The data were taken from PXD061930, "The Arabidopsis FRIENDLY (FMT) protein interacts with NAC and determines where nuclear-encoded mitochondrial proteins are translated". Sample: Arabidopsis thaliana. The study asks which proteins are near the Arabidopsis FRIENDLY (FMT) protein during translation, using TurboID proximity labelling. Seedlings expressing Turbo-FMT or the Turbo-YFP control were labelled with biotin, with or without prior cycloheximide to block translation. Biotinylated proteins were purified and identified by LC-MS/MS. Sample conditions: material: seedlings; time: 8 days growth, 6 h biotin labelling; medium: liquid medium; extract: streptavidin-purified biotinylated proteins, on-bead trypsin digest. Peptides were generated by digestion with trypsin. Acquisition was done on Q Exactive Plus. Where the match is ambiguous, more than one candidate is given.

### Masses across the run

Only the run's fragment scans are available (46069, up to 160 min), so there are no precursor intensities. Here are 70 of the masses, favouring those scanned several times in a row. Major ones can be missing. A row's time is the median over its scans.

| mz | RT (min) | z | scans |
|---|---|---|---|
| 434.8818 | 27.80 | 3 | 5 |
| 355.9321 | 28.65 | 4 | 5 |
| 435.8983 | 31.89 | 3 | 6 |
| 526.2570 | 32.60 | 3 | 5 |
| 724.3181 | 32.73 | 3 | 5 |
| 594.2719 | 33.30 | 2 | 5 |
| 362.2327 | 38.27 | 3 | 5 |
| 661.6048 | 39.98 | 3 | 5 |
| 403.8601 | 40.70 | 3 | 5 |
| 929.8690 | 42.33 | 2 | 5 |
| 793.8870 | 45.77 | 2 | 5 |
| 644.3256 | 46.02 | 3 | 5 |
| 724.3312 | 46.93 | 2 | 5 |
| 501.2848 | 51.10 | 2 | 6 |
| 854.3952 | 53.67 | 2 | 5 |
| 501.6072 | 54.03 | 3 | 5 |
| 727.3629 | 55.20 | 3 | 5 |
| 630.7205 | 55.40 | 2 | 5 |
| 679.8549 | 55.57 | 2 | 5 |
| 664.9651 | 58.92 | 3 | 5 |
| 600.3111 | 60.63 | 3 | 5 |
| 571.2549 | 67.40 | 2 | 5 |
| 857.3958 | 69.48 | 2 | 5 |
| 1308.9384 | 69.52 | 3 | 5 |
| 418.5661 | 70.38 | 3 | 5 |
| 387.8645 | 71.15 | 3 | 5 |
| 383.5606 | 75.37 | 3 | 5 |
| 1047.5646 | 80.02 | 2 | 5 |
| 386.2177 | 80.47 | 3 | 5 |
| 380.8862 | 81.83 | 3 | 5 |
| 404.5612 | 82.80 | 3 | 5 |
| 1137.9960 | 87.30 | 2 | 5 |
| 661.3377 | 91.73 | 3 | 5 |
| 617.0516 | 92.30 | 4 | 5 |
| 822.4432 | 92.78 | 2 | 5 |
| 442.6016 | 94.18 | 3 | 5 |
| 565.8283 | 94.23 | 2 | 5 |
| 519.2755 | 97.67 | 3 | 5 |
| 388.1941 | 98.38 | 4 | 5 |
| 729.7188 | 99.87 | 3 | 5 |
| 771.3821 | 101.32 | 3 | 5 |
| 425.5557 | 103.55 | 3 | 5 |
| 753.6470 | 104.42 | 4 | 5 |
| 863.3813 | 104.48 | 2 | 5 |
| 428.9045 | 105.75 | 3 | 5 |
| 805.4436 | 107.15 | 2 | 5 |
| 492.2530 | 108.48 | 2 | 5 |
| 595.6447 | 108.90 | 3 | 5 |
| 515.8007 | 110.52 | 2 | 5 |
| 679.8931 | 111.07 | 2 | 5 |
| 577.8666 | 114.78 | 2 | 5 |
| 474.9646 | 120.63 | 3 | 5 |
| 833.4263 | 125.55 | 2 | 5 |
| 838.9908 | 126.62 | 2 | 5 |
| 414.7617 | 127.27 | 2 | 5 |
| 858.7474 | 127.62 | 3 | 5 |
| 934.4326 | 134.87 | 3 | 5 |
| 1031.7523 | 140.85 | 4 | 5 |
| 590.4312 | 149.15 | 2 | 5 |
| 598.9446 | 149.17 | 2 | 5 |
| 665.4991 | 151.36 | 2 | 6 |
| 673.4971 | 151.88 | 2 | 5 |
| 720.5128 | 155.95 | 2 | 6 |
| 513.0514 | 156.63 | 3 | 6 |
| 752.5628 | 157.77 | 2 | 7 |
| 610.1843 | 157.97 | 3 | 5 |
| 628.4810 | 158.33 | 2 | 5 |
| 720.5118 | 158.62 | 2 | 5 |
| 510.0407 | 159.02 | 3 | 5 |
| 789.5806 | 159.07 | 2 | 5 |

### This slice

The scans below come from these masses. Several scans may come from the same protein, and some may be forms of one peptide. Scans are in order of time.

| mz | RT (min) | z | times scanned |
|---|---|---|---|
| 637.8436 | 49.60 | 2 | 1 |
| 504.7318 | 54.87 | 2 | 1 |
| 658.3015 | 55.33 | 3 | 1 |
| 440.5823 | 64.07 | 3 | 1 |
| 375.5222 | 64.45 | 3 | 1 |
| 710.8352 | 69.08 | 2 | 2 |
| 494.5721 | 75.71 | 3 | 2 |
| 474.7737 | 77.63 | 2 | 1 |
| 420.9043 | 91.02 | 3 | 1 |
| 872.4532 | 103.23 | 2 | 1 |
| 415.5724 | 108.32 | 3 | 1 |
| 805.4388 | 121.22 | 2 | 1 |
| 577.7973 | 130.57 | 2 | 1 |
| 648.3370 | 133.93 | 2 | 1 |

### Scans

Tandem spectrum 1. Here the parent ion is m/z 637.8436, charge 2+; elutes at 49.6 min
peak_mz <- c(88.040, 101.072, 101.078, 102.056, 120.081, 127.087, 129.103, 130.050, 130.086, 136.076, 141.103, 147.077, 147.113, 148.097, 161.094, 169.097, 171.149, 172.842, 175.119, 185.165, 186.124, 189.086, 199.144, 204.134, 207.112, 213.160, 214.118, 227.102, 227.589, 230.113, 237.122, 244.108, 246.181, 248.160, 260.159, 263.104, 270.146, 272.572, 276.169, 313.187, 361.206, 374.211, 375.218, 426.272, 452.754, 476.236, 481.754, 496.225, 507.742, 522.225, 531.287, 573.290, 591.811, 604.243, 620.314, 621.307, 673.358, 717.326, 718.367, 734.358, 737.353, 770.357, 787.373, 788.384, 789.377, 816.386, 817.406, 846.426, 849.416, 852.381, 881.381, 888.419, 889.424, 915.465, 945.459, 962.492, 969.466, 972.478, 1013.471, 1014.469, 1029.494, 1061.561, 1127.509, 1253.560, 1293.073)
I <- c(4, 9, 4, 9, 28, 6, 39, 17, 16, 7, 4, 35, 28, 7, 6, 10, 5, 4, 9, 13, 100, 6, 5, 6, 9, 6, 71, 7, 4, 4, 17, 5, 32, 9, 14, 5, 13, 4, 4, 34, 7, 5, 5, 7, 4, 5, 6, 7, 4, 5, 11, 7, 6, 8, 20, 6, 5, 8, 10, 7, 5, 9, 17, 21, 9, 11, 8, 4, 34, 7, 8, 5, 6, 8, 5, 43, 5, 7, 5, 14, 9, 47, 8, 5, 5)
Ranked matches:
1) NVVIMNKDDVK (almost certain)
Source protein: Glucose-1-phosphate adenylyltransferase large subunit 3, chloroplastic (APL3, P55231)
Fragment ions: 147.113 = y1, 246.181 = y2, 361.206 = y3, 476.236 = y4, 718.367 = y6, 849.416 = y7, 962.492 = y8, 481.754 = y8^2+, 1061.561 = y9, 531.287 = y9^2+, 214.118 = b2, 313.187 = b3, 426.272 = b4, 1029.494 = b9, 129.103 = y1-H2O, 130.086 = y1-NH3, 945.459 = y8-NH3, 186.124 = a2, 171.149 = internal-VV-CO, 185.165 = internal-VI-CO, 199.144 = internal-VV, 213.160 = internal-VI, 88.040 = Imm-D

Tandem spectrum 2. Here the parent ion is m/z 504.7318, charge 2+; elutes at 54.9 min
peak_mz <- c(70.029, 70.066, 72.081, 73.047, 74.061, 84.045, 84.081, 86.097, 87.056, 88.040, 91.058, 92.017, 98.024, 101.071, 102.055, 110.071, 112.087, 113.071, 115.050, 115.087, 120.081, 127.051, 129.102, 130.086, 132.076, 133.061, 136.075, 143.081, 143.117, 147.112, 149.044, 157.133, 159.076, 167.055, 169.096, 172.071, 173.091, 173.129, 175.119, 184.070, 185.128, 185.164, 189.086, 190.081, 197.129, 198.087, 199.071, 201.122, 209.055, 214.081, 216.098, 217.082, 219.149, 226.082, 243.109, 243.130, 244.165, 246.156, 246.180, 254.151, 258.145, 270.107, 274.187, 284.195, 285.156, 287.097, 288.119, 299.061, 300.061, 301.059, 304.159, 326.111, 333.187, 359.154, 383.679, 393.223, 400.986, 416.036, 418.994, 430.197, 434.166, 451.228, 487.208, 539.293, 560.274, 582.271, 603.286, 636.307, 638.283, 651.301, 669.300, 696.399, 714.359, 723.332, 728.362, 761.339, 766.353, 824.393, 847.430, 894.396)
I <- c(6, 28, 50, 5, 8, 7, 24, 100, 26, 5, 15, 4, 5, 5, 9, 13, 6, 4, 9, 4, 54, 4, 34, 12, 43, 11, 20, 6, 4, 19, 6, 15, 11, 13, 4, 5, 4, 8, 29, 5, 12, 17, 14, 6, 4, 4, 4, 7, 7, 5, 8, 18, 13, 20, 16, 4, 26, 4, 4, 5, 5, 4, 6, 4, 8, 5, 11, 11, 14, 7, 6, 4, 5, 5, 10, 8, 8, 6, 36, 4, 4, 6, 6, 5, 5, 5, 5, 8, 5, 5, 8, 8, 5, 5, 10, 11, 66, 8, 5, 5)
Ranked matches:
1) NQPSMFER (almost certain)
Source protein: Glucose-1-phosphate adenylyltransferase large subunit 3, chloroplastic (APL3, P55231)
Fragment ions: 175.119 = y1, 304.159 = y2, 451.228 = y3, 582.271 = y4, 669.300 = y5, 766.353 = y6, 383.679 = y6^2+, 243.109 = b2, 226.082 = b2-NH3, 87.056 = a1, 70.066 = Imm-P, 84.045 = Imm-E-H2O, 101.071 = Imm-Q, 102.055 = Imm-E, 112.087 = Imm-R-NH3, 120.081 = Imm-F

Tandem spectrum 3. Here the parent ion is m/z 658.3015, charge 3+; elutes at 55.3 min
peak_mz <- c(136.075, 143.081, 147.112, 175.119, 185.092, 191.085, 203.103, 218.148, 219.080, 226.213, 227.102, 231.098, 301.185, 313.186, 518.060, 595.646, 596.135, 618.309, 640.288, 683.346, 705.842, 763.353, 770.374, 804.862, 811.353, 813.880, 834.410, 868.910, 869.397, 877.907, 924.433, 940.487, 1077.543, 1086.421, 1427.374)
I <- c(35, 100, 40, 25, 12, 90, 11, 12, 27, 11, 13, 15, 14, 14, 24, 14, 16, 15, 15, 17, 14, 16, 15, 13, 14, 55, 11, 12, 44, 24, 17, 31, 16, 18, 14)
Ranked matches:
1) SMQTDTTMHGLSHQEAAK (almost certain)
Source protein: Glucose-1-phosphate adenylyltransferase large subunit 3, chloroplastic (APL3, P55231)
Fragment ions: 147.112 = y1, 218.148 = y2, 683.346 = y6, 770.374 = y7, 940.487 = y9, 1077.543 = y10, 705.842 = y13^2+, 763.353 = y14^2+, 813.880 = y15^2+, 877.907 = y16^2+, 219.080 = b2, 868.910 = y16-H2O^2+, 869.397 = y16-NH3^2+, 191.085 = a2, 143.081 = internal-AA, 185.092 = internal-TT-H2O, 203.103 = internal-TT

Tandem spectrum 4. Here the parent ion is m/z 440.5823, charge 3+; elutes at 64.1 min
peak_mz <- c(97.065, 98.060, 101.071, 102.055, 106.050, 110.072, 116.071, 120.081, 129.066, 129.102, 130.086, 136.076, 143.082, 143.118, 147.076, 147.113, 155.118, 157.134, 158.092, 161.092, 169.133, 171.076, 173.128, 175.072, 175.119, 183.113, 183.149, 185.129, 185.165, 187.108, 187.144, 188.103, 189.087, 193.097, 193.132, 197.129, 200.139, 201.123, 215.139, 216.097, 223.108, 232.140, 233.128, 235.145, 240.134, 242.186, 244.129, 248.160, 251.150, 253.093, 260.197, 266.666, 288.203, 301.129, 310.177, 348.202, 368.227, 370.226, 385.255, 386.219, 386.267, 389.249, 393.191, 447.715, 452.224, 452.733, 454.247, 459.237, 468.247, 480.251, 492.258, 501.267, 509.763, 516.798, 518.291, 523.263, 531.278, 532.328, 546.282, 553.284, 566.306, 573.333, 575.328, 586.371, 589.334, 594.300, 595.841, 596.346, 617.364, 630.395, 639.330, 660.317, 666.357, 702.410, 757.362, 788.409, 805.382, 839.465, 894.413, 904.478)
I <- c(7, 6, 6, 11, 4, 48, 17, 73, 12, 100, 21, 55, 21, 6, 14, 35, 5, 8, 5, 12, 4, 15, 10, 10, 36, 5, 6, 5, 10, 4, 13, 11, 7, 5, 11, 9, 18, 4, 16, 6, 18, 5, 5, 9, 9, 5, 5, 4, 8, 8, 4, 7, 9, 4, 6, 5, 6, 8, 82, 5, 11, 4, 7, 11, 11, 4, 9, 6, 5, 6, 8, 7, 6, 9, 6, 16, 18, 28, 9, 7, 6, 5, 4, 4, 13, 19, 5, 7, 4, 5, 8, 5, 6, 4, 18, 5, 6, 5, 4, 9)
Ranked matches:
1) SSLKDEKFPLR (almost certain)
Source protein: Protein ILITYHIA (ILA, F4I893)
Fragment ions: 175.119 = y1, 288.203 = y2, 385.255 = y3, 193.132 = y3^2+, 532.328 = y4, 266.666 = y4^2+, 904.478 = y7, 516.798 = y8^2+, 573.333 = y9^2+, 175.072 = b2, 531.278 = b5, 660.317 = b6, 788.409 = b7, 468.247 = b8^2+, 158.092 = y1-NH3, 368.227 = y3-NH3, 459.237 = b8-H2O^2+, 147.076 = a2, 501.267 = internal-KDEK, 102.055 = Imm-E, 120.081 = Imm-F
Looks chimeric with: NTPLHYAAGYGR [z=3] - 216.097 = b2, 232.140 = y2, 452.224 = y4, 523.263 = y5, 594.300 = y6, 757.362 = y7

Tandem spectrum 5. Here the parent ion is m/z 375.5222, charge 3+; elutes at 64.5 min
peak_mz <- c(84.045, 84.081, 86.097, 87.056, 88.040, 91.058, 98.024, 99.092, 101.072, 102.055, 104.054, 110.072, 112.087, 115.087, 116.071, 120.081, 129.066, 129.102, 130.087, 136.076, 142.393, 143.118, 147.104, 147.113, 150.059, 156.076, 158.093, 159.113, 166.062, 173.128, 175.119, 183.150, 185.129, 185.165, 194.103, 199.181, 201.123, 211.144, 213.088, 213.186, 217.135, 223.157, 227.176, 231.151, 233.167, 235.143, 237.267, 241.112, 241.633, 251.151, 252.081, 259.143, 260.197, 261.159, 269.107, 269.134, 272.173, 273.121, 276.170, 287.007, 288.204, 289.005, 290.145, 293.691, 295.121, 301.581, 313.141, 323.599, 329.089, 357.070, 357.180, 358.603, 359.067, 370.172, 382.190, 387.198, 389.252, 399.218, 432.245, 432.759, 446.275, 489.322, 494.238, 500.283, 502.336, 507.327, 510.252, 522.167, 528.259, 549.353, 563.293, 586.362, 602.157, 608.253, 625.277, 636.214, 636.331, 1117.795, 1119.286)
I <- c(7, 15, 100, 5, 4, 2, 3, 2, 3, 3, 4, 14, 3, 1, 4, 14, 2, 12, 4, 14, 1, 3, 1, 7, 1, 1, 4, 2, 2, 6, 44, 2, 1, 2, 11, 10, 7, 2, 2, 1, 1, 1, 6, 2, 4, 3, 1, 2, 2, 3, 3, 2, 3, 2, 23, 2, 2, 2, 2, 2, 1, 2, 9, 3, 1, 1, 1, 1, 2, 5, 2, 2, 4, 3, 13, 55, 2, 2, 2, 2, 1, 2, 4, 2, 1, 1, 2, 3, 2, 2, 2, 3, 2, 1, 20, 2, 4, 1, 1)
Ranked matches:
1) MHLQDLPDR (almost certain)
Source protein: Protein ILITYHIA (ILA, F4I893)
Fragment ions: 175.119 = y1, 290.145 = y2, 387.198 = y3, 194.103 = y3^2+, 500.283 = y4, 269.107 = b2, 382.190 = b3, 510.252 = b4, 625.277 = b5, 313.141 = b5^2+, 158.093 = y1-NH3, 273.121 = y2-NH3, 370.172 = y3-NH3, 608.253 = b5-NH3, 241.112 = a2, 183.150 = internal-LP-CO, 211.144 = internal-LP, 213.088 = internal-PD, 223.157 = internal-HL-CO, 251.151 = internal-HL, 357.180 = internal-LQD, 494.238 = internal-HLQD, 84.045 = Imm-Q-NH3, 86.097 = Imm-L/I, 88.040 = Imm-D, 101.072 = Imm-Q, 104.054 = Imm-M, 110.072 = Imm-H, 112.087 = Imm-R-NH3

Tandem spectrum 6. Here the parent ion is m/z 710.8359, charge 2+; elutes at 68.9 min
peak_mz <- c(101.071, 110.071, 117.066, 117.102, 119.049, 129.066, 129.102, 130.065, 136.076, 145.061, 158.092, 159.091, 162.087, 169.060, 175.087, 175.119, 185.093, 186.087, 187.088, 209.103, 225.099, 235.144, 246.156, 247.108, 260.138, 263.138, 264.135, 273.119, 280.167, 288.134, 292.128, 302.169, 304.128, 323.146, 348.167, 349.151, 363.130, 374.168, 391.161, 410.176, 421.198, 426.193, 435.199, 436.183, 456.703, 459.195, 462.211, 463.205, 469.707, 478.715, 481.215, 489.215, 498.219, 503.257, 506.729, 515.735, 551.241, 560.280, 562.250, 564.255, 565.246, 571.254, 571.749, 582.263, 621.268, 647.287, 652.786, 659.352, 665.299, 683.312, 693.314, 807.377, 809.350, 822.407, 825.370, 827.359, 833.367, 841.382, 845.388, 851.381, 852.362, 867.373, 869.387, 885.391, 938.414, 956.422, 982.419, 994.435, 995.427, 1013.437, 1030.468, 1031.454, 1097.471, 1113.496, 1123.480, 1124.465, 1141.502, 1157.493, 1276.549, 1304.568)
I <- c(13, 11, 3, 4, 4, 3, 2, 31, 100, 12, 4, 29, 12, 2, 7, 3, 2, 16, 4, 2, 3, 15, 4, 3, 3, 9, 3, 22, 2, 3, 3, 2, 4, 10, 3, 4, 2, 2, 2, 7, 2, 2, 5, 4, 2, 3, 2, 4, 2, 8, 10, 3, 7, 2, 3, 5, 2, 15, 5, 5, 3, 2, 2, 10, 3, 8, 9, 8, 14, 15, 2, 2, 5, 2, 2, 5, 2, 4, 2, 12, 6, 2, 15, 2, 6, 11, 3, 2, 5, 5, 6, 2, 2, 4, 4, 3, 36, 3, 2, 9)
Ranked matches: unidentified

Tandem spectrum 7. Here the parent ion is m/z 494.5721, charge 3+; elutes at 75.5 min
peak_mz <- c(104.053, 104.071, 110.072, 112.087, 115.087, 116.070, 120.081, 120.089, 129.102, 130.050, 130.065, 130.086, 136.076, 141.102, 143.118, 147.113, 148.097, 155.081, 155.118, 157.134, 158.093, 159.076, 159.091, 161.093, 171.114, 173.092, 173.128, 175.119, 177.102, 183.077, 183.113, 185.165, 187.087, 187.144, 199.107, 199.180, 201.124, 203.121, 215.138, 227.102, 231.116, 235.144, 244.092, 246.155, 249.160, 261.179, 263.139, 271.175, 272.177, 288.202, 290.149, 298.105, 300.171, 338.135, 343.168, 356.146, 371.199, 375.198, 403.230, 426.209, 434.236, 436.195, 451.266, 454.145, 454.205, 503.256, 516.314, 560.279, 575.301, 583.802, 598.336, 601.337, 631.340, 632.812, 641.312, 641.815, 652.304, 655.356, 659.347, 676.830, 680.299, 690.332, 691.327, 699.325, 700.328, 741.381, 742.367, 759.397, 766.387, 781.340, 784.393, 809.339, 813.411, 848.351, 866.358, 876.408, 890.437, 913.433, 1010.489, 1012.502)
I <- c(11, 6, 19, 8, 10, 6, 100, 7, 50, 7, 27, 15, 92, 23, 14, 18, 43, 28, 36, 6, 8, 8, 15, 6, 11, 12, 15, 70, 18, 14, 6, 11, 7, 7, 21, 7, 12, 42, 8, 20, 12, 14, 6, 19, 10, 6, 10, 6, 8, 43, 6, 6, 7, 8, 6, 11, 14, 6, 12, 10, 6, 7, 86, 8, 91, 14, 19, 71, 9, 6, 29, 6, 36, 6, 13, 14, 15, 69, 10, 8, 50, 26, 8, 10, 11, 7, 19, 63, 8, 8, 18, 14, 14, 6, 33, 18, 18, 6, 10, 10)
Ranked matches:
1) EADRPEEGFYIR (almost certain)
Source protein: Glucose-1-phosphate adenylyltransferase large subunit 3, chloroplastic (APL3, P55231) (or a close relative)
Fragment ions: 175.119 = y1, 288.202 = y2, 451.266 = y3, 598.336 = y4, 655.356 = y5, 784.393 = y6, 913.433 = y7, 1010.489 = y8, 583.802 = y9^2+, 641.312 = y10^2+, 676.830 = y11^2+, 158.093 = y1-NH3, 271.175 = y2-NH3, 434.236 = y3-NH3, 766.387 = y6-H2O, 183.077 = b2-H2O, 298.105 = b3-H2O, 454.205 = b4-H2O, 680.299 = b6-H2O, 809.339 = b7-H2O, 866.358 = b8-H2O, 173.092 = a2, 199.107 = internal-PE-CO, 227.102 = internal-PE, 338.135 = internal-PEE-H2O, 356.146 = internal-PEE, 112.087 = Imm-R-NH3, 120.081 = Imm-F, 136.076 = Imm-Y, 641.815 = y10^2+ isotope

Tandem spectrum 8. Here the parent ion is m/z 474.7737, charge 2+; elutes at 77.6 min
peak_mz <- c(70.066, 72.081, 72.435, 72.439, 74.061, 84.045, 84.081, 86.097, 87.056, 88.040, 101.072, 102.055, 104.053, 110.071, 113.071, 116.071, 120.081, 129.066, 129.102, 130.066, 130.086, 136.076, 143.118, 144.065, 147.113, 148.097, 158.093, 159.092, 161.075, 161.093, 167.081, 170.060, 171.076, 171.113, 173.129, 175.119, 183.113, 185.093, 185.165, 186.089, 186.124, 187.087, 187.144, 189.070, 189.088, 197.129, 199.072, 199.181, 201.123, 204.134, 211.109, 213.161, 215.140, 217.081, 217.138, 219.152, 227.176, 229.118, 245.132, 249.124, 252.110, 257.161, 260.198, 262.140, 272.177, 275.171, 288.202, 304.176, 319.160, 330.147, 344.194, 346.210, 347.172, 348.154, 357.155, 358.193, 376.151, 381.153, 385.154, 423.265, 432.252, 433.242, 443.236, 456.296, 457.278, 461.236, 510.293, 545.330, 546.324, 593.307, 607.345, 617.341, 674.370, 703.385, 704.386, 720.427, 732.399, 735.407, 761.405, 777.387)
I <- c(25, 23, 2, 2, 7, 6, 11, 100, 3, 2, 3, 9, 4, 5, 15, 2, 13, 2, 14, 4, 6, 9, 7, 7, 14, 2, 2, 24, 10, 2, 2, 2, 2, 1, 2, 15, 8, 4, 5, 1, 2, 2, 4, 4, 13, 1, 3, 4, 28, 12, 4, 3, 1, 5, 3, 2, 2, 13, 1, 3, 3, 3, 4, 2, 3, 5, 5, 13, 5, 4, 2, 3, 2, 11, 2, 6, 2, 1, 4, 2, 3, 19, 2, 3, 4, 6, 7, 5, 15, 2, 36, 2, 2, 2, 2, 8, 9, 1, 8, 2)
Ranked matches:
1) EVLPSYIK (almost certain)
Source protein: Protein ILITYHIA (ILA, F4I893)
Fragment ions: 147.113 = y1, 260.198 = y2, 423.265 = y3, 510.293 = y4, 607.345 = y5, 304.176 = y5^2+, 720.427 = y6, 229.118 = b2, 129.102 = y1-H2O, 130.086 = y1-NH3, 211.109 = b2-H2O, 102.055 = a1, 201.123 = a2, 167.081 = internal-PS-H2O, 185.093 = internal-PS, 185.165 = internal-VL-CO, 213.161 = internal-VL, 330.147 = internal-PSY-H2O, 348.154 = internal-PSY, 461.236 = internal-LPSY, 70.066 = Imm-P, 72.081 = Imm-V, 84.045 = Imm-E-H2O, 84.081 = Imm-K-NH3, 86.097 = Imm-L/I, 136.076 = Imm-Y

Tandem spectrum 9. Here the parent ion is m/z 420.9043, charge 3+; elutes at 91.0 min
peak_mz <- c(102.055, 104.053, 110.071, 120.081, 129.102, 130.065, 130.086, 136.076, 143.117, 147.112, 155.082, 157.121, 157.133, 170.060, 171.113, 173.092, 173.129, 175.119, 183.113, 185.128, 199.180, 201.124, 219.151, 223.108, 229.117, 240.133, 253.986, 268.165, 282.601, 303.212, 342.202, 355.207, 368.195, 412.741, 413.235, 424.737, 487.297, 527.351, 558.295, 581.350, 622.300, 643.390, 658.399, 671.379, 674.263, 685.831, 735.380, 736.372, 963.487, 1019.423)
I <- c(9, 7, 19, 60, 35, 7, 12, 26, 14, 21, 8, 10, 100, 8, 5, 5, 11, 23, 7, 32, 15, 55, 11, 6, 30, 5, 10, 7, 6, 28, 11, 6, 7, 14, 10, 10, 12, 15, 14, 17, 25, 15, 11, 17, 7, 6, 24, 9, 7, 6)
Ranked matches:
1) AIIDILGM[Oxidation]DKR (almost certain)
Source protein: Protein ILITYHIA (ILA, F4I893)
Fragment ions: 175.119 = y1, 303.212 = y2, 622.300 = y5, 735.380 = y6, 368.195 = y6^2+, 424.737 = y7^2+, 963.487 = y8, 185.128 = b2, 413.235 = b4, 558.295 = y5-CH4SO, 671.379 = y6-CH4SO, 157.133 = a2, 342.202 = internal-IID, 104.053 = Imm-M

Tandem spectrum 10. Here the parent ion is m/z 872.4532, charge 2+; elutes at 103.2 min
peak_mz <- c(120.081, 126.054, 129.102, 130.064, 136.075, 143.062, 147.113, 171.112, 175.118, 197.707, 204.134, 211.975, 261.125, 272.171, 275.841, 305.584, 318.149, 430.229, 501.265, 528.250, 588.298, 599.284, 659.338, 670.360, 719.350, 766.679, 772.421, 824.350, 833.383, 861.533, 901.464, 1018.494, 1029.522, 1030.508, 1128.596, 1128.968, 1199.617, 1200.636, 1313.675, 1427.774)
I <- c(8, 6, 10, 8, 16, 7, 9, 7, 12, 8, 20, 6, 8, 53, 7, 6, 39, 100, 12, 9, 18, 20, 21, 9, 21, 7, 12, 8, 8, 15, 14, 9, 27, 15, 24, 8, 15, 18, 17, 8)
Ranked matches:
1) IGM[Oxidation]LNAVQELASAPEGK (almost certain)
Source protein: Protein ILITYHIA (ILA, F4I893)
Fragment ions: 147.113 = y1, 204.134 = y2, 430.229 = y4, 501.265 = y5, 588.298 = y6, 659.338 = y7, 772.421 = y8, 901.464 = y9, 1029.522 = y10, 1128.596 = y11, 1199.617 = y12, 1313.675 = y13, 171.112 = b2, 318.149 = b3, 129.102 = y1-H2O, 528.250 = b5-NH3, 599.284 = b6-NH3, 261.125 = internal-M[Oxidation]L

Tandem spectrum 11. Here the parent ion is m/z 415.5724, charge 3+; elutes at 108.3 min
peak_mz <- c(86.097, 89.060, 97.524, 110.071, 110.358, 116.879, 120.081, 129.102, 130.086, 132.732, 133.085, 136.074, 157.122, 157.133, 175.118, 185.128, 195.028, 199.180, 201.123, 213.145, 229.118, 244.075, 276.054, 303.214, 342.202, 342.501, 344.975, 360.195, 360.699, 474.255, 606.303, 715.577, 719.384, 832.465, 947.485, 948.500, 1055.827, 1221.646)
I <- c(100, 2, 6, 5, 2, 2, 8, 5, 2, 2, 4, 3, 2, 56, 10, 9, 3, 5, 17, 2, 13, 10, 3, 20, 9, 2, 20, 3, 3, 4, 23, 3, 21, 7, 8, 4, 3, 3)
Compared with scan 9, the neutral mass is about 16.00 Da lighter. Recurring here: scan 9's b2, y1 and y2. Moved by the same mass, divided by the ion's charge: scan 9's y5 to 606.303, y6 to 719.384, y6^2+ to 360.195, y8 to 947.485.
Ranked matches:
1) AIIDILGMDKR (almost certain)
Source protein: Protein ILITYHIA (ILA, F4I893)
Fragment ions: 175.118 = y1, 303.214 = y2, 606.303 = y5, 719.384 = y6, 360.195 = y6^2+, 832.465 = y7, 947.485 = y8, 474.255 = y8^2+, 185.128 = b2, 157.133 = a2, 201.123 = internal-ID-CO, 229.118 = internal-ID, 342.202 = internal-IID, 86.097 = Imm-L/I

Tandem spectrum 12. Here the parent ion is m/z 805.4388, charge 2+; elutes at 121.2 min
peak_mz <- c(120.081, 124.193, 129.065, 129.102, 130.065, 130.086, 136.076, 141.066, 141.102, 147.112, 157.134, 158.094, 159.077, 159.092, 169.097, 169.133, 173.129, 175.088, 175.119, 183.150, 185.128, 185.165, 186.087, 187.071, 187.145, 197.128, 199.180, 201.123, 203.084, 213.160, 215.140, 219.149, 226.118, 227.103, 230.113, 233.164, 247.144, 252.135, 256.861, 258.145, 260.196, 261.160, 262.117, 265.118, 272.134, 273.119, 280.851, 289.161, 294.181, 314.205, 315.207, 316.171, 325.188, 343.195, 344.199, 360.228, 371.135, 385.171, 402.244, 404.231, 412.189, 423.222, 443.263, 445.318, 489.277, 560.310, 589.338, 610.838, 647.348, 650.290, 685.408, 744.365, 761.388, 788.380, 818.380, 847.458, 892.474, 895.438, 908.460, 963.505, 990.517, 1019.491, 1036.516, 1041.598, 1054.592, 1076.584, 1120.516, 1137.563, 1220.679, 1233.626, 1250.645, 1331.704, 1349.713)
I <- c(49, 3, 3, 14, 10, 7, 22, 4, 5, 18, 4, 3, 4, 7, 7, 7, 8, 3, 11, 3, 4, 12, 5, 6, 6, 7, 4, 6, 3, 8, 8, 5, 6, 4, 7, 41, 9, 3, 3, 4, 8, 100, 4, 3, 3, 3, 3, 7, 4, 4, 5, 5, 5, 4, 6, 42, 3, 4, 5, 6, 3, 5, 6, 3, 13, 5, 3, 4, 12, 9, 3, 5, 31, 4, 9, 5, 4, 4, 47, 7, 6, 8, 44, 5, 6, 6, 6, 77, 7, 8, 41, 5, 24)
Ranked matches:
1) IFVLTQFNSASLNR (almost certain)
Source protein: Glucose-1-phosphate adenylyltransferase large subunit 3, chloroplastic (APL3, P55231) (or a close relative)
Fragment ions: 175.119 = y1, 289.161 = y2, 402.244 = y3, 489.277 = y4, 560.310 = y5, 647.348 = y6, 761.388 = y7, 908.460 = y8, 1036.516 = y9, 1137.563 = y10, 1250.645 = y11, 1349.713 = y12, 261.160 = b2, 360.228 = b3, 158.094 = y1-NH3, 272.134 = y2-NH3, 744.365 = y7-NH3, 1019.491 = y9-NH3, 1233.626 = y11-NH3, 1331.704 = y12-H2O, 233.164 = a2, 141.066 = internal-SA-H2O, 159.077 = internal-SA, 173.129 = internal-SL-CO, 185.165 = internal-VL-CO, 187.145 = internal-LT-CO, 197.128 = internal-LT-H2O, 201.123 = internal-SL, 213.160 = internal-VL, 215.140 = internal-LT, 219.149 = internal-FV-CO, 230.113 = internal-TQ, 247.144 = internal-FV, 262.117 = internal-FN, 273.119 = internal-NSA, 314.205 = internal-VLT, 325.188 = internal-LTQ-H2O, 343.195 = internal-LTQ, 120.081 = Imm-F

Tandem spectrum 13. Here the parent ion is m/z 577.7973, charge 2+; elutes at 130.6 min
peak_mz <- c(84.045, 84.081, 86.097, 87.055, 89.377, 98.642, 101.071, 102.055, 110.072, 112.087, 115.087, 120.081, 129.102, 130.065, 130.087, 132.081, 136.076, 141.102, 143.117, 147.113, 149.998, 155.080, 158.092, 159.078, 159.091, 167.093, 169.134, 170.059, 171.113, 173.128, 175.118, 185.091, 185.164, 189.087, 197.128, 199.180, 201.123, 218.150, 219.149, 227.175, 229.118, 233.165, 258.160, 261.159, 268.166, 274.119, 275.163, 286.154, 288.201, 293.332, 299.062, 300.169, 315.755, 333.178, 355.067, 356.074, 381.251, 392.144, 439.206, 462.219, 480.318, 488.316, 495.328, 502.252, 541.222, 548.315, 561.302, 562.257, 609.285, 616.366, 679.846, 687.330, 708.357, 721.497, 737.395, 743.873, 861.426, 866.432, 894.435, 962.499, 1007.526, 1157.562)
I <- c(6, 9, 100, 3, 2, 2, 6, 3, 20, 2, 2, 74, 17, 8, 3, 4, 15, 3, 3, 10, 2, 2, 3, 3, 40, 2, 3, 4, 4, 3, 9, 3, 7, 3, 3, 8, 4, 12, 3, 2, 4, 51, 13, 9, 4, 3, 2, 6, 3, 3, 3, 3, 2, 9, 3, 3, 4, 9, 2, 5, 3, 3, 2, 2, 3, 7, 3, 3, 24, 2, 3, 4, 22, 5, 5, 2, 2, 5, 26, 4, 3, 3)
Ranked matches:
1) FLWVFEDAK (highly likely)
2) FIWVFEDAK (less likely)
I/L variants: identical fragment masses.
Source protein: Glucose-1-phosphate adenylyltransferase large subunit 3, chloroplastic (APL3, P55231) (or a close relative)
Fragment ions (top candidate): 147.113 = y1, 218.150 = y2, 333.178 = y3, 462.219 = y4, 609.285 = y5, 708.357 = y6, 894.435 = y7, 1007.526 = y8, 261.159 = b2, 129.102 = y1-H2O, 130.087 = y1-NH3, 201.123 = y2-NH3, 439.206 = y7-NH3^2+, 233.165 = a2, 258.160 = internal-WV-CO, 286.154 = internal-WV, 300.169 = internal-LW, 392.144 = internal-FED, 84.045 = Imm-E-H2O, 84.081 = Imm-K-NH3, 86.097 = Imm-L/I, 102.055 = Imm-E, 120.081 = Imm-F, 159.091 = Imm-W
Looks chimeric with: LKVPGILVIDTPGHESFTNLR [z=4] - 175.118 = y1, 288.201 = y2, 495.328 = b5, 721.497 = b7, 737.395 = y6, 866.432 = y7, 1157.562 = y10

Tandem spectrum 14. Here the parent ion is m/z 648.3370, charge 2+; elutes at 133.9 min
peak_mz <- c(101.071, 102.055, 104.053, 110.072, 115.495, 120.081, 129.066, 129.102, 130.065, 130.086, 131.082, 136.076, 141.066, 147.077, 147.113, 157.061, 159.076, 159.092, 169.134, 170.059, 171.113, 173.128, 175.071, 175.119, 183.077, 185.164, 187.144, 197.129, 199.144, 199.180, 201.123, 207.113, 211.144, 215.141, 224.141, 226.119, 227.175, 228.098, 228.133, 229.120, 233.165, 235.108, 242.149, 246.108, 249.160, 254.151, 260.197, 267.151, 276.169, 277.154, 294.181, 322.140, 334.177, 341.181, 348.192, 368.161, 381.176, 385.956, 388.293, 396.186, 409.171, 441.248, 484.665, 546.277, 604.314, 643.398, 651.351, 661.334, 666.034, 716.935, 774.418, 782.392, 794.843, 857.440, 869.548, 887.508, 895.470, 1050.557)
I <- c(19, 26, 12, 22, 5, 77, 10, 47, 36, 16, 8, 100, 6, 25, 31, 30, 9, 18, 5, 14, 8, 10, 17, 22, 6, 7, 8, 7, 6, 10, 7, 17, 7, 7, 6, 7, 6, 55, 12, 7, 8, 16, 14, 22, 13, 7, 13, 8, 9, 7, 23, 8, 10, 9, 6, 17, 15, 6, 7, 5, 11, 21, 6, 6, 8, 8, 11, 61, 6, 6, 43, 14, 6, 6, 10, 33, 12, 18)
Ranked matches:
1) SSAYLIGYFFK (almost certain)
Source protein: Protein ILITYHIA (ILA, F4I893)
Fragment ions: 147.113 = y1, 294.181 = y2, 441.248 = y3, 604.314 = y4, 661.334 = y5, 774.418 = y6, 887.508 = y7, 1050.557 = y8, 175.071 = b2, 246.108 = b3, 409.171 = b4, 129.102 = y1-H2O, 130.086 = y1-NH3, 276.169 = y2-H2O, 277.154 = y2-NH3, 157.061 = b2-H2O, 228.098 = b3-H2O, 147.077 = a2, 381.176 = a4, 131.082 = internal-SA-CO, 141.066 = internal-SA-H2O, 159.076 = internal-SA, 171.113 = internal-IG, 199.180 = internal-LI-CO, 207.113 = internal-AY-CO, 227.175 = internal-LI, 235.108 = internal-AY, 322.140 = internal-SAY, 334.177 = internal-IGY, 348.192 = internal-AYL, 368.161 = internal-GYF, 120.081 = Imm-F, 136.076 = Imm-Y

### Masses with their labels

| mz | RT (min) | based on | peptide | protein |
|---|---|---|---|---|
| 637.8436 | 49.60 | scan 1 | NVVIMNKDDVK | APL3 |
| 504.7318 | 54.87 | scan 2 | NQPSMFER | APL3 |
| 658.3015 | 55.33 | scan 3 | SMQTDTTMHGLSHQEAAK | APL3 |
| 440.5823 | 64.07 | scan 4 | SSLKDEKFPLR | ILA |
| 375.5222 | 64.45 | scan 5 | MHLQDLPDR | ILA |
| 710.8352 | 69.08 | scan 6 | unknown | - |
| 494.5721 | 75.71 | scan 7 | EADRPEEGFYIR | APL3 (or a close relative) |
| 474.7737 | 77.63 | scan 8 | EVLPSYIK | ILA |
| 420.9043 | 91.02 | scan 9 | AIIDILGM[Oxidation]DKR | ILA |
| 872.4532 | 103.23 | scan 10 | IGM[Oxidation]LNAVQELASAPEGK | ILA |
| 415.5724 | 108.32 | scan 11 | AIIDILGMDKR | ILA |
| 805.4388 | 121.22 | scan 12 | IFVLTQFNSASLNR | APL3 (or a close relative) |
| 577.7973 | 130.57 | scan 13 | FLWVFEDAK | APL3 (or a close relative) |
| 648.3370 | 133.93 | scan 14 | SSAYLIGYFFK | ILA |

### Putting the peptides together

- Scans 1, 2, 3, 7, 12 and 13: 6 peptides of Glucose-1-phosphate adenylyltransferase large subunit 3, chloroplastic (APL3, P55231). These scans cover residues 74-81, 138-151, 196-204, 278-295 and 481-503 of its 521 residues. 3 of the peptides could also come from a close relative.
- Scans 4, 5, 8, 9, 10, 11 and 14: 6 peptides of Protein ILITYHIA (ILA, F4I893). These scans cover residues 467-483, 854-862, 1900-1910, 2199-2209, 2255-2262 and 2547-2557 of its 2696 residues.